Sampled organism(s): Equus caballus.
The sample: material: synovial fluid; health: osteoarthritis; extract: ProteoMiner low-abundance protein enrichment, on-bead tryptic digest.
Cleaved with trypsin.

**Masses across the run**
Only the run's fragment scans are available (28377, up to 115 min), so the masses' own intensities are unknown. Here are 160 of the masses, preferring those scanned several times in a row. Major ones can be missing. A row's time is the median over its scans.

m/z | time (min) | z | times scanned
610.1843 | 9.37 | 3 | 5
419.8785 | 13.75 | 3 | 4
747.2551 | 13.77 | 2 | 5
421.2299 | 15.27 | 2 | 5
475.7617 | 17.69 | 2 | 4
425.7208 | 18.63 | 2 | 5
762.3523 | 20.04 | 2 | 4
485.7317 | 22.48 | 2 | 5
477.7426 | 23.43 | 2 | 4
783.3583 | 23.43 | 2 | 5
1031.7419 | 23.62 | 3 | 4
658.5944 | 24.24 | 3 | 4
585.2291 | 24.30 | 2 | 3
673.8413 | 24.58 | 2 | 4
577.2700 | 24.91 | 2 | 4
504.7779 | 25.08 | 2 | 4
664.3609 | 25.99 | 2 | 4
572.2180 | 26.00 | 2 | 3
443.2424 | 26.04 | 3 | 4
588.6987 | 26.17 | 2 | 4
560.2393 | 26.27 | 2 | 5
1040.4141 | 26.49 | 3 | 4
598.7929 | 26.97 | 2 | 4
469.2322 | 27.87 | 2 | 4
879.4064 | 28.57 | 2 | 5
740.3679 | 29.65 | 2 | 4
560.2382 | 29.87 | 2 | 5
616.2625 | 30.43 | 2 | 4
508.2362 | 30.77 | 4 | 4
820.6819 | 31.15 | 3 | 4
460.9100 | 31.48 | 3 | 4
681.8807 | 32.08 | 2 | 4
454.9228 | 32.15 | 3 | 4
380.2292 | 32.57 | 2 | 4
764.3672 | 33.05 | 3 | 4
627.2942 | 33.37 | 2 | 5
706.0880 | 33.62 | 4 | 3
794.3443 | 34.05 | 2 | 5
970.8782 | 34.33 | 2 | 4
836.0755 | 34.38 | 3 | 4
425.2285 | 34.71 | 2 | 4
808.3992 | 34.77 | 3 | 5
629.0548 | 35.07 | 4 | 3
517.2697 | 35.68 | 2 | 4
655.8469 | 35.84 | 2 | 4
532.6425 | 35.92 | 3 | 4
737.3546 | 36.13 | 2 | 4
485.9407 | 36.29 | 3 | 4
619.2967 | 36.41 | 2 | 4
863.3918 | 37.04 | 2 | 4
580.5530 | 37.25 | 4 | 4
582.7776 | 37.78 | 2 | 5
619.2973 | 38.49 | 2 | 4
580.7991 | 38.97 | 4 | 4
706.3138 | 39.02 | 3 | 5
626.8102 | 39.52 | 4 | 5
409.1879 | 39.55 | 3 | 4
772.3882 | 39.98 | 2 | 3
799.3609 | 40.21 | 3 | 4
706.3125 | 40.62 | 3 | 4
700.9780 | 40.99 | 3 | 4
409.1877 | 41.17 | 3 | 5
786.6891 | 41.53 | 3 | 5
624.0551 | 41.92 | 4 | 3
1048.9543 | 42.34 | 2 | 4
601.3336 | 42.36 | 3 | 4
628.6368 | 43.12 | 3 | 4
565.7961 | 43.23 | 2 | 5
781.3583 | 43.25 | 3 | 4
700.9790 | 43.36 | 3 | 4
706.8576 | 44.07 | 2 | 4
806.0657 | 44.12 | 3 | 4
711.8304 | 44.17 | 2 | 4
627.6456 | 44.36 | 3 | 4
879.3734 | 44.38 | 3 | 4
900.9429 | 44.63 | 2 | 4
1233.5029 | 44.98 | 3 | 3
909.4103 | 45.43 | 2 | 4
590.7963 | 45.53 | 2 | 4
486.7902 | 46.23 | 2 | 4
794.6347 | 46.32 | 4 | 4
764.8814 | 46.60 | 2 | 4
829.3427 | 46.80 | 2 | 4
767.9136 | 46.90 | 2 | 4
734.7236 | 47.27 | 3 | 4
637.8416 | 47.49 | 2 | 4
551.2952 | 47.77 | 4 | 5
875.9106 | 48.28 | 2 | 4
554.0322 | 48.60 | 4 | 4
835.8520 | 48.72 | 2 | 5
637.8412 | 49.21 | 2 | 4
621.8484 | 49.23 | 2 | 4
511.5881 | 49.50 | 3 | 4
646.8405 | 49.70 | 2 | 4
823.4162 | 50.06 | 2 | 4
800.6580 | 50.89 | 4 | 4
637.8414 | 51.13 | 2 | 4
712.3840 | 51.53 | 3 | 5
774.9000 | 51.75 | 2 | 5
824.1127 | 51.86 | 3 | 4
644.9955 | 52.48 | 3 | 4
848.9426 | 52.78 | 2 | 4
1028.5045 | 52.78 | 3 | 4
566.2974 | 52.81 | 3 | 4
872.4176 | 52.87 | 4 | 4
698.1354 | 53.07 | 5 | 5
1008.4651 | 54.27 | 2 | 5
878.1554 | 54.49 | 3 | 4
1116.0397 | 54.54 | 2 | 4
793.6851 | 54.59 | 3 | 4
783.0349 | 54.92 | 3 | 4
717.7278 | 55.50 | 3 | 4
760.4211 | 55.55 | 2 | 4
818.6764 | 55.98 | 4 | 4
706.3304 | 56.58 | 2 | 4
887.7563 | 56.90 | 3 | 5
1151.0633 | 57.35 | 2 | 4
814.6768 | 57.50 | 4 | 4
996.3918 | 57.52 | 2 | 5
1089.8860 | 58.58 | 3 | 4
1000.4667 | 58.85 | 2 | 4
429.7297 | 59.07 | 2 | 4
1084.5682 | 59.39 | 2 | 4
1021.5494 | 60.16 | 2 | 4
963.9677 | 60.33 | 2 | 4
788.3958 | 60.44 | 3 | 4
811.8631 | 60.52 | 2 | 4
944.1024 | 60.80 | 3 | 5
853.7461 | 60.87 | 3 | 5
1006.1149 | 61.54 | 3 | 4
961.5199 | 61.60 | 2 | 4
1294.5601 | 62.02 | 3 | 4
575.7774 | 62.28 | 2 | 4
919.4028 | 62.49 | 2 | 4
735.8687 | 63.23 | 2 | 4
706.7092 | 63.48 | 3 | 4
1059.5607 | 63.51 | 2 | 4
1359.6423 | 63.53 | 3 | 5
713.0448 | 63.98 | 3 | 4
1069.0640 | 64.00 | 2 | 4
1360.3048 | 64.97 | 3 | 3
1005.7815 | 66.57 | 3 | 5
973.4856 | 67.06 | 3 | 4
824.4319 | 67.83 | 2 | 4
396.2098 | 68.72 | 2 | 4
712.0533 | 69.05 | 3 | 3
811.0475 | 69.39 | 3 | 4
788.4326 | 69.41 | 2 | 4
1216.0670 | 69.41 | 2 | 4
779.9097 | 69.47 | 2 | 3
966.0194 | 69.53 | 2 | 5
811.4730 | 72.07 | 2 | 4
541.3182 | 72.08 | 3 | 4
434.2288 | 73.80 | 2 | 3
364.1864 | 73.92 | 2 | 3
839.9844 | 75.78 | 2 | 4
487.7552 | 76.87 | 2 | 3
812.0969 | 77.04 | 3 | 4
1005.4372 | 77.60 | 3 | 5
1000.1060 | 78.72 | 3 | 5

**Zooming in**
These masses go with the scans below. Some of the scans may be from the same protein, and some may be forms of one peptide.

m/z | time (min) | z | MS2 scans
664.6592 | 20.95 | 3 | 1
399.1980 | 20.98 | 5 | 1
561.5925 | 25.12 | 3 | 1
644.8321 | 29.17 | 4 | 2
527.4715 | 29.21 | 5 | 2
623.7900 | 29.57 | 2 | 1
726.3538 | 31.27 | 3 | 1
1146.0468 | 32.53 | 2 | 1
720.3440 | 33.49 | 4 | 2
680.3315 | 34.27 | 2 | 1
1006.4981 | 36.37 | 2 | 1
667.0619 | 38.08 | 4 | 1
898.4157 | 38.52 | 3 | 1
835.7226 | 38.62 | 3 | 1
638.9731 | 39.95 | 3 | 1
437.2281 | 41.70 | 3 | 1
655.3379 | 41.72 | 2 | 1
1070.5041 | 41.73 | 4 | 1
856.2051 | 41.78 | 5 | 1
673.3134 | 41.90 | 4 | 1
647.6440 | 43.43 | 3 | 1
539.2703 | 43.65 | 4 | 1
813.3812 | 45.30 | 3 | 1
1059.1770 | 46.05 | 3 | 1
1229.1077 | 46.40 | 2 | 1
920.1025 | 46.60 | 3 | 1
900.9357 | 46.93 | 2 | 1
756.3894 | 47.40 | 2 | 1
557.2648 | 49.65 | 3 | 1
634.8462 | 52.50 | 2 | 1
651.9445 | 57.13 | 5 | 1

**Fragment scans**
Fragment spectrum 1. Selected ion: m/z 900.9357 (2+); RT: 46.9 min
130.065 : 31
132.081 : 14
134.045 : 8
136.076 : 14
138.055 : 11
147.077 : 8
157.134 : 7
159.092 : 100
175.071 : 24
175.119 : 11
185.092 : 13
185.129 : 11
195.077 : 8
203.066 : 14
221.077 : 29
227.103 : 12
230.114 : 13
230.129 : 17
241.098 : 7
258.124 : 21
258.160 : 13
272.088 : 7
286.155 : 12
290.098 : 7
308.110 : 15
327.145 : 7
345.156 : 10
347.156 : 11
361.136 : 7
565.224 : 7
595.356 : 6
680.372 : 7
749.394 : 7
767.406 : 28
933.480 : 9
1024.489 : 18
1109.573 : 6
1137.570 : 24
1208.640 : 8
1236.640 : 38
Rank 1: LAVTTHGSPC(cam)LVWASSD [99%]
Protein: Prothrombin (F2, F7BFJ1)
Peak labels:
- 134.045: y1
- 147.077: internal SS-CO
- 157.134: a2
- 159.092: immonium W
- 175.071: internal SS
- 185.092: internal SP
- 185.129: b2
- 203.066: y2-H2O
- 221.077: y2
- 230.129: internal WA-CO
- 258.124: internal WA
- 258.160: internal VW-CO
- 286.155: internal VW
- 290.098: y3-H2O
- 308.110: y3
- 327.145: internal WAS-H2O
- 345.156: internal WAS
- 361.136: y4-H2O
- 565.224: y5
- 680.372: b7
- 749.394: b8-H2O
- 767.406: b8
- 1024.489: b10
- 1109.573: a11
- 1137.570: b11
- 1208.640: a12
- 1236.640: b12

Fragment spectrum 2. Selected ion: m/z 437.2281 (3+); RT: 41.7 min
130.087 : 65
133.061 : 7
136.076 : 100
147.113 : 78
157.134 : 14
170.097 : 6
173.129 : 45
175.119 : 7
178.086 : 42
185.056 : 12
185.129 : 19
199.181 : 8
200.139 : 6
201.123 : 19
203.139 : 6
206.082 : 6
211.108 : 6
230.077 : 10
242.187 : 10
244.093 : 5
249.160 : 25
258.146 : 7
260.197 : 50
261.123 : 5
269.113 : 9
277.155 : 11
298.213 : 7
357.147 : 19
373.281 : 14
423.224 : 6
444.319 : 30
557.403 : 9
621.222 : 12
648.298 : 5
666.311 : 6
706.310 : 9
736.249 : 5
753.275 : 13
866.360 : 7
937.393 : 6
Rank 1: DNLDRDIALLK, carrying an aluminium ion in place of three protons (+23.958 Da) at an undetermined site [90%]
Protein: Prothrombin (F2, F7BFJ1)
Peak labels:
- 130.087: y1-NH3
- 147.113: y1
- 157.134: internal IA-CO
- 185.129: internal IA
- 230.077: b2
- 242.187: y2-H2O
- 260.197: y2
- 298.213: internal IAL
- 373.281: y3
- 444.319: y4
- 557.403: y5
- 621.222: b5-NH3
- 736.249: b6-NH3
- 753.275: b6
- 866.360: b7
- 937.393: b8

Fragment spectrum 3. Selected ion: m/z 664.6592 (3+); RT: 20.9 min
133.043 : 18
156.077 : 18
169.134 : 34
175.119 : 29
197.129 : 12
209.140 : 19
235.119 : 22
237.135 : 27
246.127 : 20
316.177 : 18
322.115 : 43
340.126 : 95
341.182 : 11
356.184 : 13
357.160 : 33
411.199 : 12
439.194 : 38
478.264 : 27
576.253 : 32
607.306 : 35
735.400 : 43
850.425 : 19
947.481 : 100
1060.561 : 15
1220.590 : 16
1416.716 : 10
Rank 1: SDHVHPVC(cam)LPDKETTTR [99%]
Protein: Prothrombin (F2, F7BFJ1)
Peak labels:
- 133.043: immonium C(cam)
- 169.134: internal PV-CO
- 175.119: y1
- 197.129: internal PV
- 209.140: internal HV-CO
- 235.119: internal HP
- 237.135: internal HV
- 322.115: b3-H2O
- 340.126: b3
- 341.182: internal PDK
- 357.160: internal PVC(cam)
- 411.199: a4
- 439.194: b4
- 478.264: y4
- 576.253: b5
- 607.306: y5
- 735.400: y6
- 850.425: y7
- 947.481: y8
- 1060.561: y9
- 1220.590: y10
- 1416.716: y12

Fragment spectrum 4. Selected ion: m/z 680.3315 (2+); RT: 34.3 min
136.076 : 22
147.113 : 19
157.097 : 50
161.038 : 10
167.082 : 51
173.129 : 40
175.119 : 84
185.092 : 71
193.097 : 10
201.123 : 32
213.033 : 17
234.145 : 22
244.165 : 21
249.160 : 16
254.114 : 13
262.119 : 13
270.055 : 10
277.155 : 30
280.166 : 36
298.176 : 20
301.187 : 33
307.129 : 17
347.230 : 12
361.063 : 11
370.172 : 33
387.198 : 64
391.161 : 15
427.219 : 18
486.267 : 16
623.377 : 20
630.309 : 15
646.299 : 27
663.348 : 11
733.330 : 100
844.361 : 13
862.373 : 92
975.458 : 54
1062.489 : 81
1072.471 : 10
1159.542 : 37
Rank 1: LSPSLESC(cam)VPDR [99%]
Protein: Prothrombin (F2, F7BFJ1)
Peak labels:
- 157.097: internal SP-CO
- 167.082: internal SP-H2O
- 173.129: a2
- 175.119: y1
- 185.092: internal SP
- 201.123: b2
- 280.166: b3-H2O
- 298.176: b3
- 370.172: y3-NH3
- 387.198: y3
- 427.219: internal PSLE
- 486.267: y4
- 646.299: y5
- 733.330: y6
- 844.361: y7-H2O
- 862.373: y7
- 975.458: y8
- 1062.489: y9
- 1159.542: y10

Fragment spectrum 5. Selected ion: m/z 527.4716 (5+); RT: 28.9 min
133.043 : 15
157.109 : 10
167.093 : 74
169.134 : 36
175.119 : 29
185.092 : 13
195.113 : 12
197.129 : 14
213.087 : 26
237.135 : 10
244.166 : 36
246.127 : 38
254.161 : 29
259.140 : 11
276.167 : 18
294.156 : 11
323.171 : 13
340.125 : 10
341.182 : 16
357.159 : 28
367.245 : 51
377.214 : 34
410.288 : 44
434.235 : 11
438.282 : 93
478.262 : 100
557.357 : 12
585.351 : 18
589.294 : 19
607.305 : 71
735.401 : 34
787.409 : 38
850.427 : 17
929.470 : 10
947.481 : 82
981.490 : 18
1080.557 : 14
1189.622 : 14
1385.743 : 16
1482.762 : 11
Rank 1: unassigned

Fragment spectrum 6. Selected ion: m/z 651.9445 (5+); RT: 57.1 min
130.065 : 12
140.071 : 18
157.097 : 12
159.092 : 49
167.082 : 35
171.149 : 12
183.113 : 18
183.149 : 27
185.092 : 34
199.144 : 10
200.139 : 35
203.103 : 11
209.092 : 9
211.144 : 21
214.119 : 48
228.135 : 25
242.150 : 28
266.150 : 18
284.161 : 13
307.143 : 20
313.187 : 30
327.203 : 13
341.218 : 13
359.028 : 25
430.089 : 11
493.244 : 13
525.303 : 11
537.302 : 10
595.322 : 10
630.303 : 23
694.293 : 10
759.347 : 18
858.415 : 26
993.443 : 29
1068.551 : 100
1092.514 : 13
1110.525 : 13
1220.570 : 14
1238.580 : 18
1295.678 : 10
Rank 1: ETWTGHIGEVQPSVLQVVNLPIVEHSVC(cam)K [90%]
Protein: Prothrombin (F2, F7BFJ1)
Peak labels:
- 157.097: internal PS-CO
- 159.092: immonium W
- 167.082: internal PS-H2O
- 171.149: internal VV-CO
- 183.149: internal LP-CO
- 185.092: internal PS
- 199.144: internal VV
- 200.139: internal VQ-CO
- 203.103: a2
- 211.144: internal LP
- 214.119: internal VN
- 228.135: internal VQ
- 242.150: internal LQ
- 266.150: internal PSV-H2O
- 284.161: internal PSV
- 307.143: y2
- 313.187: internal VVN
- 327.203: internal QVV
- 341.218: internal VLQ
- 493.244: y4
- 525.303: internal PSVLQ
- 630.303: y5
- 694.293: b6-H2O
- 759.347: y6
- 858.415: y7
- 993.443: b9-H2O
- 1068.551: y9
- 1092.514: b10-H2O
- 1110.525: b10
- 1220.570: b11-H2O
- 1238.580: b11
- 1295.678: y11

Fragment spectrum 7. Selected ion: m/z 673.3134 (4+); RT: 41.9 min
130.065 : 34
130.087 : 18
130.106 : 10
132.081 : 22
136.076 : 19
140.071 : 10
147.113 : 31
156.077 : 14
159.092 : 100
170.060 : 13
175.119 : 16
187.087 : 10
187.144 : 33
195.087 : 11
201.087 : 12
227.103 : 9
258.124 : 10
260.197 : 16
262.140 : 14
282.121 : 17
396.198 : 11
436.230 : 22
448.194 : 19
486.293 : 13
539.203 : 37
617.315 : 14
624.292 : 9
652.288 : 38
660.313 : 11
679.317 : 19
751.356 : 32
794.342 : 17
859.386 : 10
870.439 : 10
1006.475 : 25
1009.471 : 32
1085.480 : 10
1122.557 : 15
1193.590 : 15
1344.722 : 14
Rank 1: HGSPC(cam)LVWASSDAEALSKDQDFNR [99%]
Protein: Prothrombin (F2, F7BFJ1)
Peak labels:
- 159.092: immonium W
- 175.119: y1
- 195.087: b2
- 201.087: internal AE
- 258.124: internal WA
- 282.121: b3
- 436.230: y3
- 539.203: b5
- 624.292: a6
- 652.288: b6
- 679.317: y5
- 751.356: b7
- 794.342: y6
- 1009.471: y8
- 1122.557: y9
- 1193.590: y10

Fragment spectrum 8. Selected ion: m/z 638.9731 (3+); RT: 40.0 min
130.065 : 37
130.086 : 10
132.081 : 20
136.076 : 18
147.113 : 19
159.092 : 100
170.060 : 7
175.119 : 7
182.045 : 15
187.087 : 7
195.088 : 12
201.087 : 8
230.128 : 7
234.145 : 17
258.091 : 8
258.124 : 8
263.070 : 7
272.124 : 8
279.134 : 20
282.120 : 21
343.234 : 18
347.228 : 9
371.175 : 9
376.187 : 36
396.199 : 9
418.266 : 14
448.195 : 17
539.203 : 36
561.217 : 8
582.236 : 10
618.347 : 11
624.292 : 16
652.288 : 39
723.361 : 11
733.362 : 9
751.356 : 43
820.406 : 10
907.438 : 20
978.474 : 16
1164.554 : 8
Against scan 7, this peptide measures about 775.33 Da lighter. Shared peaks include that scan's b2, b3, b5, b6 and b7. Moved by the same mass: scan 7's y8 to 234.145 (y2 here), y9 to 347.228 (y3 here), y10 to 418.266 (y4 here).
Rank 1: HGSPC(cam)LVWASSDAEALSK [99%]
Protein: Prothrombin (F2, F7BFJ1)
Peak labels:
- 130.086: y1-NH3
- 147.113: y1
- 159.092: immonium W
- 195.088: b2
- 201.087: internal AE
- 230.128: internal WA-CO
- 234.145: y2
- 258.091: internal PC(cam)
- 258.124: internal WA
- 272.124: internal AEA
- 282.120: b3
- 347.228: y3
- 371.175: internal PC(cam)L
- 418.266: y4
- 539.203: b5
- 618.347: y6
- 624.292: a6
- 652.288: b6
- 723.361: a7
- 751.356: b7
- 820.406: y8
- 907.438: y9
- 978.474: y10
- 1164.554: y11

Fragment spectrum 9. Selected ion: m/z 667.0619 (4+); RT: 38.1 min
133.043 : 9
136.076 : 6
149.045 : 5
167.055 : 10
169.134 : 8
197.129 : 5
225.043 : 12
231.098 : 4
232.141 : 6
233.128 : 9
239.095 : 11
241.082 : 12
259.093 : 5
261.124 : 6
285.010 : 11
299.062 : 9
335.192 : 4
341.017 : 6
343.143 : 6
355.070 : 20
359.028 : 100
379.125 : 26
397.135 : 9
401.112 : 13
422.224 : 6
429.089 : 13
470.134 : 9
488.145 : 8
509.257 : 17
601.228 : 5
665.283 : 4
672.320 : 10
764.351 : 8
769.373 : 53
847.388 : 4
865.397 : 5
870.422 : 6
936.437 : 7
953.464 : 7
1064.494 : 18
Rank 1: EEC(cam)SIPVC(cam)GGHGVTAQLTPYSSSTK [90%]
Protein: Prothrombin (F2, F7BFJ1)
Peak labels:
- 133.043: immonium C(cam)
- 136.076: immonium Y
- 231.098: a2
- 241.082: b2-H2O
- 259.093: b2
- 335.192: y3
- 401.112: b3-H2O
- 422.224: y4
- 488.145: b4-H2O
- 509.257: y5
- 601.228: b5-H2O
- 672.320: y6
- 769.373: y7
- 870.422: y8

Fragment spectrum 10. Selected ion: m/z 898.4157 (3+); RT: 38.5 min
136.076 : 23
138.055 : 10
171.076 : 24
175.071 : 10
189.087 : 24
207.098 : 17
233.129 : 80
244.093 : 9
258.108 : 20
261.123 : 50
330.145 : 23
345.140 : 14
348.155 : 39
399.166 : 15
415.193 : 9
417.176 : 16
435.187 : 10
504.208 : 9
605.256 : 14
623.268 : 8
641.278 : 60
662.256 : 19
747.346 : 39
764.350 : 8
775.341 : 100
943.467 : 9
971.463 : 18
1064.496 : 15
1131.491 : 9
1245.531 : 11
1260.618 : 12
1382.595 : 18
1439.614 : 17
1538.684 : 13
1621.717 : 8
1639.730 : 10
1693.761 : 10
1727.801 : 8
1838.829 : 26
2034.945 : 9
Rank 1: REEC(cam)SIPVC(cam)GGHGVTAQLTPYSSST [99%]
Protein: Prothrombin (F2, F7BFJ1)
Peak labels:
- 136.076: immonium Y
- 175.071: internal SS
- 189.087: y2-H2O
- 207.098: y2
- 233.129: internal PY-CO
- 261.123: internal PY
- 330.145: internal PYS-H2O
- 348.155: internal PYS
- 415.193: b3
- 435.187: internal PYSS
- 623.268: b11²⁺
- 641.278: y6
- 662.256: b5
- 747.346: a6
- 775.341: b6
- 943.467: a8
- 971.463: b8
- 1131.491: b9
- 1245.531: b11
- 1382.595: b12
- 1439.614: b13
- 1538.684: b14
- 1621.717: b15-H2O
- 1639.730: b15
- 1838.829: b17
- 2034.945: b19-H2O

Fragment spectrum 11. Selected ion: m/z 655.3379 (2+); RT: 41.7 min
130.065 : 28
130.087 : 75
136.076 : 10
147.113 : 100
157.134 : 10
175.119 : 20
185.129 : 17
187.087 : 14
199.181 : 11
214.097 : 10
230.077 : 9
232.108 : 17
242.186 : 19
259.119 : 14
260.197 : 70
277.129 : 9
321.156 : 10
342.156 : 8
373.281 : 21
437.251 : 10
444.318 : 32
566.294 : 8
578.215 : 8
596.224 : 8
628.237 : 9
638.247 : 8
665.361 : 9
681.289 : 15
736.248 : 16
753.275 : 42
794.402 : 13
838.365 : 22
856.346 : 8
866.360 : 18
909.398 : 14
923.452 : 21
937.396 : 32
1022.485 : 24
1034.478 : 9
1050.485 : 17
The same neutral mass as scan 2, in a different charge state and at about the same time. Recurring here: that scan's b2, b6, b7, b8, y1, y2, y3 and y4.
Rank 1: DNLDRDIALLK and an aluminium ion in place of three protons (+23.958 Da), position not fixed by the fragments [90%]
Protein: Prothrombin (F2, F7BFJ1)
Peak labels:
- 130.087: y1-NH3
- 147.113: y1
- 157.134: internal IA-CO
- 185.129: internal IA
- 230.077: b2
- 242.186: y2-H2O
- 260.197: y2
- 373.281: y3
- 444.318: y4
- 638.247: b5
- 736.248: b6-NH3
- 753.275: b6
- 838.365: a7
- 866.360: b7
- 909.398: a8
- 937.396: b8
- 1022.485: a9
- 1050.485: b9

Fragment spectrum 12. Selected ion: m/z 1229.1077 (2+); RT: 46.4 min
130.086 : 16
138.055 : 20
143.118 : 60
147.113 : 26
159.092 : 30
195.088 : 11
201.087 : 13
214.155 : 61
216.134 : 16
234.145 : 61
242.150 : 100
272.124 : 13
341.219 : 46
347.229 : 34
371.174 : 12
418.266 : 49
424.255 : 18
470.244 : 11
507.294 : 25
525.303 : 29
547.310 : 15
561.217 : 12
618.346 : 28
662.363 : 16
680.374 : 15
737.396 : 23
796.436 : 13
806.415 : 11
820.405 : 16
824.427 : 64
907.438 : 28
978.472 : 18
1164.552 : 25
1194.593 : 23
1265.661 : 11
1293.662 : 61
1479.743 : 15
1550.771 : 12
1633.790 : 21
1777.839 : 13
Against scan 8, this peptide measures about 542.30 Da heavier. Shared peaks include scan 8's y2, y3, y4, y6, y8, y9, y10 and y11. Shifted by that mass: scan 8's b2 to 737.396 (b7 here), b3 to 824.427 (b8 here), b6 to 1194.593 (b11 here), b7 to 1293.662 (b12 here).
Rank 1: (cam)-LAVTTHGSPC(cam)LVWASSDAEALSK [75%]
Protein: Prothrombin (F2, F7BFJ1), if the peptide is right
Peak labels:
- 130.086: y1-NH3
- 143.118: a1
- 147.113: y1
- 159.092: immonium W
- 195.088: internal HG
- 201.087: internal AE
- 214.155: a2
- 216.134: y2-H2O
- 234.145: y2
- 242.150: b2
- 272.124: internal AEA
- 341.219: b3
- 347.229: y3
- 371.174: internal PC(cam)L
- 418.266: y4
- 424.255: b4-H2O
- 470.244: internal PC(cam)LV
- 525.303: b5-H2O
- 547.310: y5
- 618.346: y6
- 662.363: b6-H2O
- 680.374: b6
- 737.396: b7
- 796.436: a8
- 806.415: b8-H2O
- 820.405: y8
- 824.427: b8
- 907.438: y9
- 978.472: y10
- 1164.552: y11
- 1194.593: b11
- 1265.661: a12
- 1293.662: b12
- 1479.743: b13
- 1550.771: b14
- 1633.790: y15
- 1777.839: y17

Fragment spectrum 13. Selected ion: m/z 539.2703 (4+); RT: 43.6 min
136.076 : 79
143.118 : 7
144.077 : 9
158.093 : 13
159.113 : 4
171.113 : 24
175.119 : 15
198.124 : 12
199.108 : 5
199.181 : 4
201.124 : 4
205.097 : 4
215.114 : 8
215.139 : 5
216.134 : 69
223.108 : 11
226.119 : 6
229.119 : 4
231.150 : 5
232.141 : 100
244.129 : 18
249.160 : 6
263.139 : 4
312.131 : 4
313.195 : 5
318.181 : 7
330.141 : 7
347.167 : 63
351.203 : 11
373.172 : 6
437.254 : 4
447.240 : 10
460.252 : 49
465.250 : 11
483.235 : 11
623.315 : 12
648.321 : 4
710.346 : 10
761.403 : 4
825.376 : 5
Rank 1: (cam)-SVEDKTEKELLDSYIDGR [75%]
Protein: Prothrombin (F2, F7BFJ1), if the peptide is right
Peak labels:
- 136.076: immonium Y
- 158.093: y1-NH3
- 175.119: y1
- 201.124: internal VE-CO
- 215.114: y2-NH3
- 216.134: a2
- 226.119: b2-H2O
- 229.119: internal VE
- 232.141: y2
- 244.129: b2
- 330.141: y3-NH3
- 347.167: y3
- 373.172: b3
- 460.252: y4
- 623.315: y5
- 710.346: y6
- 825.376: y7

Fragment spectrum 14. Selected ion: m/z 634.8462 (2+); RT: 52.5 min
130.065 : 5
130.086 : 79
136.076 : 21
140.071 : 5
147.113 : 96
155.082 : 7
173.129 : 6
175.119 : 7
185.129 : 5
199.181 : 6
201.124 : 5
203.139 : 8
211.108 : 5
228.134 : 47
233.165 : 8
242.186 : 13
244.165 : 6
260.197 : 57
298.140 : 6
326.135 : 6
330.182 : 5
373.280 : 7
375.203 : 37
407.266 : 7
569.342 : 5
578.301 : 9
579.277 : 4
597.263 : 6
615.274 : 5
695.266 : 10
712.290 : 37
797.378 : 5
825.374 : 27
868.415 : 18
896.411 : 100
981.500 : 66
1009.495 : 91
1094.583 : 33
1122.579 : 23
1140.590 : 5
Compared with scan 11, this peptide measures about 40.98 Da lighter. Shared peaks include that scan's y1, y2 and y3. Shifted by that mass: scan 11's b5 to 597.263, b6 to 712.290, b7 to 825.374, b8 to 896.411, b9 to 1009.495.
Rank 1: DN(-nh3)LDRDIALLK [70%]
Protein: Prothrombin (F2, F7BFJ1), if the peptide is right
Peak labels:
- 130.086: y1-NH3
- 147.113: y1
- 185.129: internal IA
- 211.108: internal N(-nh3)L
- 242.186: y2-H2O
- 260.197: y2
- 298.140: a3
- 326.135: b3
- 373.280: y3
- 597.263: b5
- 695.266: b6-NH3
- 712.290: b6
- 797.378: a7
- 825.374: b7
- 868.415: a8
- 896.411: b8
- 981.500: a9
- 1009.495: b9
- 1094.583: a10
- 1122.579: b10

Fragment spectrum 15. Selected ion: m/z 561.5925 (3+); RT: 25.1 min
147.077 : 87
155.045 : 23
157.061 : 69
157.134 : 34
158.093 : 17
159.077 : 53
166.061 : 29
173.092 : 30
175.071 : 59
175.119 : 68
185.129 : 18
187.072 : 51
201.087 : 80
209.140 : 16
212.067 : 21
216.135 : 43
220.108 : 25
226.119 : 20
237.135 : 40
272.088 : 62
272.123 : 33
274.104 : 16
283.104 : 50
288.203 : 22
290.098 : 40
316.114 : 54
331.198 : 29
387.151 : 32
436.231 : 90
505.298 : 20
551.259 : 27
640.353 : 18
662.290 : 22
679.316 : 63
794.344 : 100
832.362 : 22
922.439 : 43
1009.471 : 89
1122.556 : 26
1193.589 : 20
Against scan 7, this peptide measures about 1007.47 Da lighter. Shared peaks include scan 7's y1, y3, y5, y6, y8, y9 and y10.
Rank 1: SSDAEALSKDQDFNR [99%]
Protein: Prothrombin (F2, F7BFJ1)
Peak labels:
- 147.077: a2
- 157.061: b2-H2O
- 157.134: internal AL-CO
- 158.093: y1-NH3
- 159.077: internal DA-CO
- 173.092: internal AE-CO
- 175.071: b2
- 175.119: y1
- 185.129: internal AL
- 187.072: internal DA
- 201.087: internal AE
- 216.135: internal SK
- 272.088: b3-H2O
- 272.123: internal AEA
- 274.104: internal SDA
- 290.098: b3
- 316.114: internal DAE
- 387.151: internal DAEA
- 436.231: y3
- 551.259: y4
- 662.290: y5-NH3
- 679.316: y5
- 794.344: y6
- 922.439: y7
- 1009.471: y8
- 1122.556: y9
- 1193.589: y10

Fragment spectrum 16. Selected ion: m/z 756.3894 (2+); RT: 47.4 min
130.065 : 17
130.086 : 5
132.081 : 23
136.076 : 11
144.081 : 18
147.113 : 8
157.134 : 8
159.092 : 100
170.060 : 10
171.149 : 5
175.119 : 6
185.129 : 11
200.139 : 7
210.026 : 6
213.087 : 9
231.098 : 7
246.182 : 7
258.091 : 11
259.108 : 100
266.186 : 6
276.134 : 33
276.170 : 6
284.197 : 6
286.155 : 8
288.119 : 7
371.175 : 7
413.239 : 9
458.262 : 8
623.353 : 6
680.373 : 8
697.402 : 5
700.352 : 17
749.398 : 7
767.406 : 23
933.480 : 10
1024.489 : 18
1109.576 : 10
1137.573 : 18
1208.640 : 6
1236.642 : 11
Relative to scan 1, the neutral mass is about 289.09 Da lighter. Recurring here: that scan's b2, b7, b8, b10, b11 and b12. Shifted by that mass: that scan's y5 to 276.134 (y2 here).
Rank 1: LAVTTHGSPC(cam)LVWA [99%]
Protein: Prothrombin (F2, F7BFJ1)
Peak labels:
- 157.134: a2
- 159.092: immonium W
- 185.129: b2
- 258.091: internal PC(cam)
- 266.186: b3-H2O
- 276.134: y2
- 284.197: b3
- 286.155: internal VW
- 371.175: internal PC(cam)L
- 623.353: b6
- 680.373: b7
- 749.398: b8-H2O
- 767.406: b8
- 1024.489: b10
- 1109.576: a11
- 1137.573: b11
- 1208.640: a12
- 1236.642: b12

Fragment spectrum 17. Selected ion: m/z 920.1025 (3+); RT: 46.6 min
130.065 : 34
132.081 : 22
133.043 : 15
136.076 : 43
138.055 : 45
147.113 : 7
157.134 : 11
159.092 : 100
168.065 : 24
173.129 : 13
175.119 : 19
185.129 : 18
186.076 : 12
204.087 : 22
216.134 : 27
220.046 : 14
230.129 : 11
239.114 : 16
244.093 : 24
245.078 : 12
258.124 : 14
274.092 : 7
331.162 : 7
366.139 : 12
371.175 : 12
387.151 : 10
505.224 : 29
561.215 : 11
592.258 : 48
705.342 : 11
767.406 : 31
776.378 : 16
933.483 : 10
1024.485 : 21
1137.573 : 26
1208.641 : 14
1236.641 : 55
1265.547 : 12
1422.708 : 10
Relative to scan 1, this peptide measures about 957.43 Da heavier. The peaks in common include that scan's b2, b8, b10, b11 and b12. Shifted by that mass: scan 1's y3 to 1265.547 (y12 here).
Rank 1: LAVTTHGSPC(cam)LVWASSDAEALSKDQD [90%]
Protein: Prothrombin (F2, F7BFJ1)
Peak labels:
- 133.043: immonium C(cam)
- 157.134: a2
- 159.092: immonium W
- 185.129: b2
- 216.134: internal SK
- 230.129: internal WA-CO
- 239.114: internal TH
- 244.093: y2-H2O
- 245.078: y2-NH3
- 258.124: internal WA
- 331.162: internal SKD
- 371.175: internal PC(cam)L
- 387.151: internal DAEA
- 505.224: y4
- 592.258: y5
- 705.342: y6
- 767.406: b8
- 776.378: y7
- 1024.485: b10
- 1137.573: b11
- 1208.641: a12
- 1236.641: b12
- 1265.547: y12
- 1422.708: b13

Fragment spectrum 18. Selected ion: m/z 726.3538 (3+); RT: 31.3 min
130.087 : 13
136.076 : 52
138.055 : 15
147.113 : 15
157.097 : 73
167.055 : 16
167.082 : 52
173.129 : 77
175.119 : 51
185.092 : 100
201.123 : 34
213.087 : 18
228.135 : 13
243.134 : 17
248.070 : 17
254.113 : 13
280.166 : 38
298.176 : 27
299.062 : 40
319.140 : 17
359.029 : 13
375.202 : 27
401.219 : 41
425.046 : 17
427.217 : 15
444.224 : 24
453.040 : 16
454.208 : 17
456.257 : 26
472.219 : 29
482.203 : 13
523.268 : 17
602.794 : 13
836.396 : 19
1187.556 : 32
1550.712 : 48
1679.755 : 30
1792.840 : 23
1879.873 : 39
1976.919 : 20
Against scan 4, the neutral mass is about 817.39 Da heavier. The peaks in common include that scan's b2, b3 and y1. Moved by the same mass: that scan's y6 to 1550.712 (y13 here), y7 to 1679.755 (y14 here), y8 to 1792.840 (y15 here), y9 to 1879.873 (y16 here), y10 to 1976.919 (y17 here).
Rank 1: LSPSLESC(cam)VPDRGQQYQGR [99%]
Protein: Prothrombin (F2, F7BFJ1)
Peak labels:
- 136.076: immonium Y
- 157.097: internal SP-CO
- 167.082: internal SP-H2O
- 173.129: a2
- 175.119: y1
- 185.092: internal SP
- 201.123: b2
- 213.087: internal PD
- 243.134: internal LE
- 248.070: internal SC(cam)
- 280.166: b3-H2O
- 298.176: b3
- 427.217: internal PSLE
- 602.794: y10²⁺
- 836.396: y7
- 1187.556: y10-NH3
- 1550.712: y13
- 1679.755: y14
- 1792.840: y15
- 1879.873: y16
- 1976.919: y17

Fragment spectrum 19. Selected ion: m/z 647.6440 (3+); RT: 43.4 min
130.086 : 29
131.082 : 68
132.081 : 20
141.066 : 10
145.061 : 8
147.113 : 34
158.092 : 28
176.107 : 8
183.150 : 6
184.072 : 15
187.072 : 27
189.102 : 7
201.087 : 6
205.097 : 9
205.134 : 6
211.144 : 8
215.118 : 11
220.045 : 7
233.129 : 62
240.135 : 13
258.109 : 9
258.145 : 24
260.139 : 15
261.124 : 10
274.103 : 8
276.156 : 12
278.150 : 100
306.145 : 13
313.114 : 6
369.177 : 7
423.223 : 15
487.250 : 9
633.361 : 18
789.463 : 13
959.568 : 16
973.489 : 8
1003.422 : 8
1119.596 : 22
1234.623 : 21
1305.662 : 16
Rank 1: (cam)-TFGSGEADC(cam)GLRPLFEK [75%]
Protein: Prothrombin (F2, F7BFJ1), if the peptide is right
Peak labels:
- 130.086: y1-NH3
- 131.082: a1
- 145.061: internal GS
- 147.113: y1
- 183.150: internal PL-CO
- 187.072: internal GE
- 201.087: internal EA
- 205.097: internal FG
- 211.144: internal PL
- 258.109: internal GEA
- 258.145: y2-H2O
- 274.103: internal SGE
- 276.156: y2
- 278.150: a2
- 306.145: b2
- 423.223: y3
- 633.361: y5
- 789.463: y6
- 959.568: y8
- 1119.596: y9
- 1234.623: y10
- 1305.662: y11

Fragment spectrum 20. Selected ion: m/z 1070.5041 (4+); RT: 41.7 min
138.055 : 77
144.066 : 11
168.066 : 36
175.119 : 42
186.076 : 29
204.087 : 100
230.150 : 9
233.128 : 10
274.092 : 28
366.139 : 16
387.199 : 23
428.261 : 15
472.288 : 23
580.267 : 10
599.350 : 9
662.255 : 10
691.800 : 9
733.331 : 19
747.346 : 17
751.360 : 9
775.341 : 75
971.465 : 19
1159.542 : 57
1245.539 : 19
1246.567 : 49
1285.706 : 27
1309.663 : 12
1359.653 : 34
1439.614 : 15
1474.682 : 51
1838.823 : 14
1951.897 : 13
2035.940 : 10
Rank 1: REEC(cam)SIPVC(cam)GGHGVTAQLTPYSSSTKN(deam)LSPSLESC(cam)VPDR picked at isotope +2 [85%]
Protein: Prothrombin (F2, F7BFJ1)
Peak labels:
- 175.119: y1
- 230.150: internal TK
- 387.199: y3
- 580.267: y10²⁺
- 662.255: b5
- 691.800: b12²⁺
- 733.331: y6
- 747.346: a6
- 775.341: b6
- 971.465: b8
- 1159.542: y10
- 1245.539: b11
- 1246.567: y11
- 1359.653: y12
- 1439.614: b13
- 1474.682: y13
- 1838.823: b17
- 1951.897: b18
- 2035.940: b19-NH3

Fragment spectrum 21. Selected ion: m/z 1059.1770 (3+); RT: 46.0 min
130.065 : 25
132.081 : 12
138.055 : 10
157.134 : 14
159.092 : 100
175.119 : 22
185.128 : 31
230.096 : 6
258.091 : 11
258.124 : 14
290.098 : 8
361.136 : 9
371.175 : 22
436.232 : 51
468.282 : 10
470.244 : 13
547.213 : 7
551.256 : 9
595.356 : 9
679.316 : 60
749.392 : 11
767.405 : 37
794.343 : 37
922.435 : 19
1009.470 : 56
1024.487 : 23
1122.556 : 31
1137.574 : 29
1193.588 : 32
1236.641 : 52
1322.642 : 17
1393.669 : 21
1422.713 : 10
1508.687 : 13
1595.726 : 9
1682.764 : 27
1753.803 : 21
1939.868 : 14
Relative to scan 17, the neutral mass is about 417.22 Da heavier. Shared peaks include that scan's b2, b8, b10, b11, b12 and b13. Shifted by that mass: scan 17's y4 to 922.435 (y7 here), y5 to 1009.470 (y8 here), y6 to 1122.556 (y9 here), y7 to 1193.588 (y10 here), y12 to 1682.764 (y15 here).
Rank 1: LAVTTHGSPC(cam)LVWASSDAEALSKDQDFNR [99%]
Protein: Prothrombin (F2, F7BFJ1)
Peak labels:
- 157.134: a2
- 159.092: immonium W
- 175.119: y1
- 185.128: b2
- 230.096: internal PC(cam)-CO
- 258.091: internal PC(cam)
- 258.124: internal WA
- 290.098: internal SSD
- 361.136: internal ASSD
- 371.175: internal PC(cam)L
- 436.232: y3
- 468.282: b5-H2O
- 470.244: internal PC(cam)LV
- 551.256: y4
- 679.316: y5
- 749.392: b8-H2O
- 767.405: b8
- 794.343: y6
- 922.435: y7
- 1009.470: y8
- 1024.487: b10
- 1122.556: y9
- 1137.574: b11
- 1193.588: y10
- 1236.641: b12
- 1322.642: y11
- 1393.669: y12
- 1422.713: b13
- 1508.687: y13
- 1595.726: y14
- 1682.764: y15
- 1753.803: y16
- 1939.868: y17

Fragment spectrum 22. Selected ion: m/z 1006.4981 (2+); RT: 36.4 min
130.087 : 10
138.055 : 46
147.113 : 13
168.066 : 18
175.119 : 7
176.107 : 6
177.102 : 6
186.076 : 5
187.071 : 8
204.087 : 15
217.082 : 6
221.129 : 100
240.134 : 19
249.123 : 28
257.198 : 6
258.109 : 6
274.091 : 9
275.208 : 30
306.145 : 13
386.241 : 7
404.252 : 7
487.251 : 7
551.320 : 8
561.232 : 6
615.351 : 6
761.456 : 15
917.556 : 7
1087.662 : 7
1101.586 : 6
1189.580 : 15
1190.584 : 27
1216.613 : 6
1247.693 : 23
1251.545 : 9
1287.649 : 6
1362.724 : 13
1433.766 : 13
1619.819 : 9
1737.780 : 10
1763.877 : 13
Rank 1: TFGSGEADC(cam)GLRPLFEKK [99%]
Protein: Prothrombin (F2, F7BFJ1)
Peak labels:
- 130.087: y1-NH3
- 147.113: y1
- 187.071: internal GE
- 221.129: a2
- 249.123: b2
- 257.198: y2-H2O
- 258.109: internal GEA
- 275.208: y2
- 306.145: b3
- 386.241: y3-H2O
- 404.252: y3
- 551.320: y4
- 561.232: b6-H2O
- 615.351: y10-H2O²⁺
- 761.456: y6
- 917.556: y7
- 1087.662: y9
- 1247.693: y10
- 1251.545: b12
- 1362.724: y11
- 1433.766: y12
- 1619.819: y14
- 1737.780: b16
- 1763.877: y16

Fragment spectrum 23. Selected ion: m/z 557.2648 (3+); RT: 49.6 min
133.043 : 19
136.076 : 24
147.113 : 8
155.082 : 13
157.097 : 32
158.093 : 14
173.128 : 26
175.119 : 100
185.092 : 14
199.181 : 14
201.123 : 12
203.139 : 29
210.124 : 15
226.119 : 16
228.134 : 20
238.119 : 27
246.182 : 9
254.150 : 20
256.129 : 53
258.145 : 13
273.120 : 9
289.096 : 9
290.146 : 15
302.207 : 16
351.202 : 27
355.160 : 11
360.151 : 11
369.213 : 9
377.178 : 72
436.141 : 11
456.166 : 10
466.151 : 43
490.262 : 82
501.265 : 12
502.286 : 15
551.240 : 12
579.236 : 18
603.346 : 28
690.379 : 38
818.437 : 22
Rank 1: SPQELLC(cam)GASLISDR with an aluminium ion in place of three protons (+23.958 Da) (unlocalised) [90%]
Protein: Prothrombin (F2, F7BFJ1)
Peak labels:
- 133.043: immonium C(cam)
- 157.097: a2
- 158.093: y1-NH3
- 173.128: internal SL-CO
- 175.119: y1
- 185.092: b2
- 201.123: internal SL
- 226.119: internal PQ
- 273.120: y2-NH3
- 289.096: internal C(cam)GA
- 290.146: y2
- 360.151: y3-NH3
- 377.178: y3
- 466.151: b4
- 490.262: y4
- 551.240: a5
- 579.236: b5
- 603.346: y5
- 690.379: y6
- 818.437: y8

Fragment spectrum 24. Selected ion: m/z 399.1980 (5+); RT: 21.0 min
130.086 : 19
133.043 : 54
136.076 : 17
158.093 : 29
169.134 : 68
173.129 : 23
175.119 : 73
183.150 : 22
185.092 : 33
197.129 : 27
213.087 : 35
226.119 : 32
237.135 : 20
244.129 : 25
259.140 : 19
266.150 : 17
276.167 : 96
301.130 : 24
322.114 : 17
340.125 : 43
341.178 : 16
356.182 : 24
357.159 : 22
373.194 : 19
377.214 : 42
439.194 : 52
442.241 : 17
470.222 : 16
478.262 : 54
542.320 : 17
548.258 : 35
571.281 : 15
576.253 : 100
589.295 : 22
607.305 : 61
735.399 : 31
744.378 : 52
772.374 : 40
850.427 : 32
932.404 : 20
Same neutral mass as scan 3, in a different charge state and at about the same time. Recurring here: that scan's b3, b4, b5, y1, y4, y5, y6 and y7.
Rank 1: SDHVHPVC(cam)LPDKETTTR [99%]
Protein: Prothrombin (F2, F7BFJ1)
Peak labels:
- 133.043: immonium C(cam)
- 158.093: y1-NH3
- 169.134: internal PV-CO
- 175.119: y1
- 185.092: internal PD-CO
- 197.129: internal PV
- 213.087: internal PD
- 237.135: internal HV
- 244.129: internal DK
- 259.140: y2-NH3
- 276.167: y2
- 322.114: b3-H2O
- 340.125: b3
- 357.159: internal PVC(cam)
- 377.214: y3
- 439.194: b4
- 470.222: internal PDKE
- 478.262: y4
- 548.258: a5
- 576.253: b5
- 589.295: y5-H2O
- 607.305: y5
- 735.399: y6
- 744.378: a7
- 772.374: b7
- 850.427: y7
- 932.404: b8

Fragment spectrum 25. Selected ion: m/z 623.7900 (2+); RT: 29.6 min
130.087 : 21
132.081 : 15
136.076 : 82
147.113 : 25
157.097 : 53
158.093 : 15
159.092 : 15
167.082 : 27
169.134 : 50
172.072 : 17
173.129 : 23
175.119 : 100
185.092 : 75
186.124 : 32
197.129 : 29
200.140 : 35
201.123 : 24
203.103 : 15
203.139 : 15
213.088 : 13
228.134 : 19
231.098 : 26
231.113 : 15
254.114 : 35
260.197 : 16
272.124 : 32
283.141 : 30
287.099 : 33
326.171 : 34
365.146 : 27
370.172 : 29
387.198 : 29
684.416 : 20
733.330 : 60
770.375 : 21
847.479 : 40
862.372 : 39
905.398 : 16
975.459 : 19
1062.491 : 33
Relative to scan 4, this peptide measures about 113.08 Da lighter. Shared peaks include that scan's y1, y3, y6, y7, y8 and y9. Moved by the same mass: that scan's b3 to 185.092 (b2 here).
Rank 1: SPSLESC(cam)VPDR [99%]
Protein: Prothrombin (F2, F7BFJ1)
Peak labels:
- 157.097: a2
- 158.093: y1-NH3
- 167.082: b2-H2O
- 169.134: internal VP-CO
- 173.129: internal SL-CO
- 175.119: y1
- 185.092: b2
- 197.129: internal VP
- 201.123: internal SL
- 213.088: internal PD
- 254.114: b3-H2O
- 272.124: b3
- 370.172: y3-NH3
- 387.198: y3
- 733.330: y6
- 862.372: y7
- 975.459: y8
- 1062.491: y9

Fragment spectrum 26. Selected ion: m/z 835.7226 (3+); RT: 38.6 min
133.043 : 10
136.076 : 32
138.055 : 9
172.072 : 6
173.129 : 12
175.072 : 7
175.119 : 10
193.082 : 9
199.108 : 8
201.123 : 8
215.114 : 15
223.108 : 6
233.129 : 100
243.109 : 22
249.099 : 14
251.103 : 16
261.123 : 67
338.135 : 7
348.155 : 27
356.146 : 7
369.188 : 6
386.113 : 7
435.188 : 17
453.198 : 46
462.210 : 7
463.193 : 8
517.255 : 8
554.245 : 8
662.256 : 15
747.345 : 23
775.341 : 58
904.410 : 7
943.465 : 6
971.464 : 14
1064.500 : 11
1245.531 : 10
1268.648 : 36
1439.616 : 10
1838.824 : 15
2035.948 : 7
Compared with scan 10, this peptide measures about 188.08 Da lighter. Shared peaks include that scan's b5, b6, b8, b11, b13 and b17. Shifted by that mass: scan 10's y6 to 453.198 (y4 here).
Rank 1: REEC(cam)SIPVC(cam)GGHGVTAQLTPYSS [90%]
Protein: Prothrombin (F2, F7BFJ1)
Peak labels:
- 133.043: immonium C(cam)
- 136.076: immonium Y
- 175.072: y2-H2O
- 193.082: y2
- 338.135: y3-H2O
- 348.155: internal PYS
- 356.146: y3
- 435.188: y4-H2O
- 453.198: y4
- 554.245: y5
- 662.256: b5
- 747.345: a6
- 775.341: b6
- 943.465: a8
- 971.464: b8
- 1245.531: b11
- 1439.616: b13
- 1838.824: b17
- 2035.948: b19-NH3

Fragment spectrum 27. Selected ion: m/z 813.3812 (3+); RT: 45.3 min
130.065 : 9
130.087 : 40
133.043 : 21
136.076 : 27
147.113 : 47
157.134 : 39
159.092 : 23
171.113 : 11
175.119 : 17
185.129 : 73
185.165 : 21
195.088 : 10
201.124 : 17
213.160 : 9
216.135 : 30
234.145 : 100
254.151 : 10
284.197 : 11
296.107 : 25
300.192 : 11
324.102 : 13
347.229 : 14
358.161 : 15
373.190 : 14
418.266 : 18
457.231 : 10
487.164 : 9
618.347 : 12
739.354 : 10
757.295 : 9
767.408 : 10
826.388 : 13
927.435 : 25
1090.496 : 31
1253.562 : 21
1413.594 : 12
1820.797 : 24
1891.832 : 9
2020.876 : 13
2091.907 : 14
Rank 1: LAVTTHGSPC(cam)LVWASSDAEALSK, carrying a calcium ion in place of two protons (+37.947 Da) at an undetermined site [40%]
Protein: Prothrombin (F2, F7BFJ1), if the peptide is right
Peak labels:
- 130.087: y1-NH3
- 133.043: immonium C(cam)
- 147.113: y1
- 157.134: a2
- 159.092: immonium W
- 171.113: internal AV
- 185.129: b2
- 185.165: internal LV-CO
- 195.088: internal HG
- 201.124: y4-NH3²⁺
- 213.160: internal LV
- 216.135: y2-H2O
- 234.145: y2
- 284.197: b3
- 347.229: y3
- 373.190: internal C(cam)LV
- 418.266: y4
- 618.347: y6
- 767.408: b8
- 1820.797: b17
- 1891.832: b18
- 2020.876: b19
- 2091.907: b20

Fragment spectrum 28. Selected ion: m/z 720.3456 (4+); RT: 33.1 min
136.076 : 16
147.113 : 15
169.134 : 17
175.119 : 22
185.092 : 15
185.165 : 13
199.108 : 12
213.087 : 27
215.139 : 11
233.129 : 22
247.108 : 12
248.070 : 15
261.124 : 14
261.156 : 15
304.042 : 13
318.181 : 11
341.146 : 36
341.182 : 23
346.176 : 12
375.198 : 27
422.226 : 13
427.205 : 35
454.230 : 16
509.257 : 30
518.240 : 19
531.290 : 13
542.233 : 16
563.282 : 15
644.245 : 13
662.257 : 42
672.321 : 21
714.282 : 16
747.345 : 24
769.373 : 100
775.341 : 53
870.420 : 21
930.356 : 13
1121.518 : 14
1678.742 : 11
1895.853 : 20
Rank 1: REEC(cam)SIPVC(cam)GGH(cam)GVTAQLTPYSSSTK [35%]
Protein: Prothrombin (F2, F7BFJ1), if the peptide is right
Peak labels:
- 136.076: immonium Y
- 147.113: y1
- 199.108: internal TP
- 215.139: internal LT
- 233.129: internal PY-CO
- 248.070: internal C(cam)S
- 261.124: internal PY
- 422.226: y4
- 427.205: y8-NH3²⁺
- 509.257: y5
- 644.245: b5-H2O
- 662.257: b5
- 672.321: y6
- 747.345: a6
- 769.373: y7
- 775.341: b6
- 870.420: y8
- 1678.742: b15-H2O
- 1895.853: b17

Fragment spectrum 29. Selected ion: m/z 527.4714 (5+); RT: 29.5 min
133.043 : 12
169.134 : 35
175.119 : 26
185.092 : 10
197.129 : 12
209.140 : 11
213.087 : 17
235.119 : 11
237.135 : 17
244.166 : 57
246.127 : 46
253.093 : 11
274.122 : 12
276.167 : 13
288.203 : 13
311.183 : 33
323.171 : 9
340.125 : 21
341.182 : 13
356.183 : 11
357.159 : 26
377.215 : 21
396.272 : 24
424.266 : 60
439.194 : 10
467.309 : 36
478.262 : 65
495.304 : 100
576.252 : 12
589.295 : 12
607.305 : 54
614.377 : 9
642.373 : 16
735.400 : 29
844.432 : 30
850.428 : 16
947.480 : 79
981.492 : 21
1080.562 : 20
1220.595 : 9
Compared with scan 3, the neutral mass is about 641.36 Da heavier. Shared peaks include that scan's y1, y4, y5, y6, y7, y8 and y10. Shifted by that mass: that scan's b3 to 981.492 (b8 here), b4 to 1080.562 (b9 here).
Rank 1: (cam)-RPIAFSDHVHPVC(cam)LPDKETTTR [75%]
Protein: Prothrombin (F2, F7BFJ1), if the peptide is right
Peak labels:
- 133.043: immonium C(cam)
- 169.134: internal PV-CO
- 175.119: y1
- 185.092: internal PD-CO
- 197.129: internal PV
- 209.140: internal HV-CO
- 213.087: internal PD
- 235.119: internal HP
- 237.135: internal HV
- 246.127: internal C(cam)L-CO
- 253.093: internal DH
- 274.122: internal C(cam)L
- 276.167: y2
- 311.183: b2
- 340.125: internal SDH
- 341.182: internal PDK
- 357.159: internal PVC(cam)
- 377.215: y3
- 396.272: a3
- 424.266: b3
- 439.194: internal SDHV
- 467.309: a4
- 478.262: y4
- 495.304: b4
- 589.295: y5-H2O
- 607.305: y5
- 614.377: a5
- 642.373: b5
- 735.400: y6
- 844.432: b7
- 850.428: y7
- 947.480: y8
- 981.492: b8
- 1080.562: b9
- 1220.595: y10

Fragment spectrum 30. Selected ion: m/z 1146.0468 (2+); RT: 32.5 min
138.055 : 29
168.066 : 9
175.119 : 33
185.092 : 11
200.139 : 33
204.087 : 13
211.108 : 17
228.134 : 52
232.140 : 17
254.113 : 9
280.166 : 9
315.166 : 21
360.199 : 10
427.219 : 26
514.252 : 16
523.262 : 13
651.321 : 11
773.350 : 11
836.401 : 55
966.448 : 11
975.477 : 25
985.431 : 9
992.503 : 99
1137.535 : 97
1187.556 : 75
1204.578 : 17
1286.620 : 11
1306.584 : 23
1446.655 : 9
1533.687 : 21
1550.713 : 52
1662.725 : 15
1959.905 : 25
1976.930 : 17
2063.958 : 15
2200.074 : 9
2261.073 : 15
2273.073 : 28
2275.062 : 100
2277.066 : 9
Compared with scan 18, the neutral mass is about 114.04 Da heavier. The peaks in common include that scan's y1, y7, y13 and y17. Shifted by that mass: that scan's b2 to 315.166 (b3 here).
Rank 1: NLSPSLESC(cam)VPDRGQQYQGR [99%]
Protein: Prothrombin (F2, F7BFJ1)
Peak labels:
- 175.119: y1
- 185.092: internal SP
- 200.139: a2
- 211.108: b2-NH3
- 228.134: b2
- 232.140: y2
- 315.166: b3
- 360.199: y3
- 427.219: internal PSLE
- 514.252: internal PSLES
- 523.262: y4
- 651.321: y5
- 836.401: y7
- 966.448: b17²⁺
- 975.477: y8-NH3
- 992.503: y8
- 1137.535: precursor-NH3²⁺
- 1187.556: y10-NH3
- 1204.578: y10
- 1286.620: y11-NH3
- 1446.655: y12-NH3
- 1533.687: y13-NH3
- 1550.713: y13
- 1662.725: y14-NH3
- 1959.905: y17-NH3
- 1976.930: y17
- 2063.958: y18

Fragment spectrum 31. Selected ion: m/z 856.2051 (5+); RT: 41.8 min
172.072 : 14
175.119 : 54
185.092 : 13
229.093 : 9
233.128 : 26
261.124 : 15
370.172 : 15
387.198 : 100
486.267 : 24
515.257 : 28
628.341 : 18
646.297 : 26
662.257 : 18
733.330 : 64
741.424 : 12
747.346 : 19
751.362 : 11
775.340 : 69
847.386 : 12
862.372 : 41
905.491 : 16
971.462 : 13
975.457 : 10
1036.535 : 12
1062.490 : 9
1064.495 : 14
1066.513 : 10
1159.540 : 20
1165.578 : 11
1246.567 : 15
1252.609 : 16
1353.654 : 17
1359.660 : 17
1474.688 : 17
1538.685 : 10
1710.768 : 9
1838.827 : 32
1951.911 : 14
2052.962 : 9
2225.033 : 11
Against scan 10, the neutral mass is about 1583.76 Da heavier. Recurring here: scan 10's b5, b6, b8, b14 and b17. Shifted by that mass: scan 10's y6 to 2225.033 (y20 here).
Rank 1: REEC(cam)SIPVC(cam)GGHGVTAQLTPYSSSTKN(deam)LSPSLESC(cam)VPDR [90%]
Protein: Prothrombin (F2, F7BFJ1)
Peak labels:
- 175.119: y1
- 185.092: internal SP
- 233.128: internal PY-CO
- 261.124: internal PY
- 370.172: y3-NH3
- 387.198: y3
- 486.267: y4
- 646.297: y5
- 662.257: b5
- 733.330: y6
- 747.346: a6
- 775.340: b6
- 862.372: y7
- 971.462: b8
- 975.457: y8
- 1062.490: y9
- 1064.495: y19²⁺
- 1066.513: b20-H2O²⁺
- 1159.540: y10
- 1246.567: y11
- 1359.660: y12
- 1474.688: y13
- 1538.685: b14
- 1710.768: b16
- 1838.827: b17
- 1951.911: b18
- 2052.962: b19
- 2225.033: y20

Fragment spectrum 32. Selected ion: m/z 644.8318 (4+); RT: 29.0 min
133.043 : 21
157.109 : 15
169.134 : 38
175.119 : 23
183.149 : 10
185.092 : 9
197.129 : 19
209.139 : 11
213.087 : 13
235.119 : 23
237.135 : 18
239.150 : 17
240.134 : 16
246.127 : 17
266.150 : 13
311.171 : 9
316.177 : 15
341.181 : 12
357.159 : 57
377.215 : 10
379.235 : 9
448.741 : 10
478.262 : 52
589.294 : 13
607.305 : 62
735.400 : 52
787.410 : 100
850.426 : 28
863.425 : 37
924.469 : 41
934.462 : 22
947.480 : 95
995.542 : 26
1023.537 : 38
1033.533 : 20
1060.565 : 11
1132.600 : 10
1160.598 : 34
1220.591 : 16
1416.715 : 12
Compared with scan 3, the neutral mass is about 584.34 Da heavier. Shared peaks include that scan's y4, y5, y6, y7, y8, y9, y10 and y12. Shifted by that mass: that scan's b3 to 924.469 (b8 here), b4 to 1023.537 (b9 here), b5 to 1160.598 (b10 here).
Rank 1: RPIAFSDHVHPVC(cam)LPDKETTTR [99%]
Protein: Prothrombin (F2, F7BFJ1)
Peak labels:
- 133.043: immonium C(cam)
- 157.109: y1-H2O
- 169.134: internal PV-CO
- 175.119: y1
- 185.092: internal PD-CO
- 197.129: internal PV
- 213.087: internal PD
- 235.119: internal HP
- 237.135: b2-NH3
- 341.181: internal PDK
- 357.159: internal PVC(cam)
- 377.215: y3
- 478.262: y4
- 589.294: y5-H2O
- 607.305: y5
- 735.400: y6
- 787.410: b7
- 850.426: y7
- 924.469: b8
- 947.480: y8
- 995.542: a9
- 1023.537: b9
- 1060.565: y9
- 1132.600: a10
- 1160.598: b10
- 1220.591: y10
- 1416.715: y12

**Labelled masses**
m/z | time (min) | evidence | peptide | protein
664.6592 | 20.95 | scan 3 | SDHVHPVC(cam)LPDKETTTR | Prothrombin (F7BFJ1)
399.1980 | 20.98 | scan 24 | SDHVHPVC(cam)LPDKETTTR | Prothrombin (F7BFJ1)
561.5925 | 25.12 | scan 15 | SSDAEALSKDQDFNR | Prothrombin (F7BFJ1)
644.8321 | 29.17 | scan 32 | RPIAFSDHVHPVC(cam)LPDKETTTR | Prothrombin (F7BFJ1)
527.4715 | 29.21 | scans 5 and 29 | (cam)-RPIAFSDHVHPVC(cam)LPDKETTTR (uncertain) | Prothrombin (F7BFJ1), if the peptide is right
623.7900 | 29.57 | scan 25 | SPSLESC(cam)VPDR | Prothrombin (F7BFJ1)
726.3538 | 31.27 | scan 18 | LSPSLESC(cam)VPDRGQQYQGR | Prothrombin (F7BFJ1)
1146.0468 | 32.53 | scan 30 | NLSPSLESC(cam)VPDRGQQYQGR | Prothrombin (F7BFJ1)
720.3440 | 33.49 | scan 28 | REEC(cam)SIPVC(cam)GGH(cam)GVTAQLTPYSSSTK (only a guess) | Prothrombin (F7BFJ1), if the peptide is right
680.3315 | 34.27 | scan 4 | LSPSLESC(cam)VPDR | Prothrombin (F7BFJ1)
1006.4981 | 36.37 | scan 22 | TFGSGEADC(cam)GLRPLFEKK | Prothrombin (F7BFJ1)
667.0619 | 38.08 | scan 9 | EEC(cam)SIPVC(cam)GGHGVTAQLTPYSSSTK | Prothrombin (F7BFJ1)
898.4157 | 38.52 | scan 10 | REEC(cam)SIPVC(cam)GGHGVTAQLTPYSSST | Prothrombin (F7BFJ1)
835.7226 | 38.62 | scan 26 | REEC(cam)SIPVC(cam)GGHGVTAQLTPYSS | Prothrombin (F7BFJ1)
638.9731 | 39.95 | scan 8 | HGSPC(cam)LVWASSDAEALSK | Prothrombin (F7BFJ1)
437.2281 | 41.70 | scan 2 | DNLDRDIALLK with an aluminium ion in place of three protons (+23.958 Da); the site is not settled | Prothrombin (F7BFJ1)
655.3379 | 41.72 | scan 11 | DNLDRDIALLK with an aluminium ion in place of three protons (+23.958 Da); the site is not settled | Prothrombin (F7BFJ1)
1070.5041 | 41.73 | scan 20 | REEC(cam)SIPVC(cam)GGHGVTAQLTPYSSSTKN(deam)LSPSLESC(cam)VPDR picked at isotope +2 | Prothrombin (F7BFJ1)
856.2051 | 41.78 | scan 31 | REEC(cam)SIPVC(cam)GGHGVTAQLTPYSSSTKN(deam)LSPSLESC(cam)VPDR | Prothrombin (F7BFJ1)
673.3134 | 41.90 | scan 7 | HGSPC(cam)LVWASSDAEALSKDQDFNR | Prothrombin (F7BFJ1)
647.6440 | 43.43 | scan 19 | (cam)-TFGSGEADC(cam)GLRPLFEK (uncertain) | Prothrombin (F7BFJ1), if the peptide is right
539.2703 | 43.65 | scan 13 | (cam)-SVEDKTEKELLDSYIDGR (uncertain) | Prothrombin (F7BFJ1), if the peptide is right
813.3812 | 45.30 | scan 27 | LAVTTHGSPC(cam)LVWASSDAEALSK with a calcium ion in place of two protons (+37.947 Da) (unlocalised) (only a guess) | Prothrombin (F7BFJ1), if the peptide is right
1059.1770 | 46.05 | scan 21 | LAVTTHGSPC(cam)LVWASSDAEALSKDQDFNR | Prothrombin (F7BFJ1)
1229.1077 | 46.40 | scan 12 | (cam)-LAVTTHGSPC(cam)LVWASSDAEALSK (uncertain) | Prothrombin (F7BFJ1), if the peptide is right
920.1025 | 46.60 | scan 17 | LAVTTHGSPC(cam)LVWASSDAEALSKDQD | Prothrombin (F7BFJ1)
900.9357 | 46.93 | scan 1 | LAVTTHGSPC(cam)LVWASSD | Prothrombin (F7BFJ1)
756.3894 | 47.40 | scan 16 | LAVTTHGSPC(cam)LVWA | Prothrombin (F7BFJ1)
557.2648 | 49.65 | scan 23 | SPQELLC(cam)GASLISDR and an aluminium ion in place of three protons (+23.958 Da), position not fixed by the fragments | Prothrombin (F7BFJ1)
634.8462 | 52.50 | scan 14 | DN(-nh3)LDRDIALLK (uncertain) | Prothrombin (F7BFJ1), if the peptide is right
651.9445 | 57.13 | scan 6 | ETWTGHIGEVQPSVLQVVNLPIVEHSVC(cam)K | Prothrombin (F7BFJ1)

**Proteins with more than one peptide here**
- Scans 1, 2, 3, 4, 6, 7, 8, 9, 10, 11, 15, 16, 17, 18, 20, 21, 22, 23, 24, 25, 26, 30, 31 and 32: 21 peptides of Prothrombin (F2, F7BFJ1). These scans cover residues 179-253, 328-345, 385-399, 457-467, 470-491 and 509-537 of its 622 residues. Scans 12, 13, 14, 19, 27, 28 and 29 may belong here too.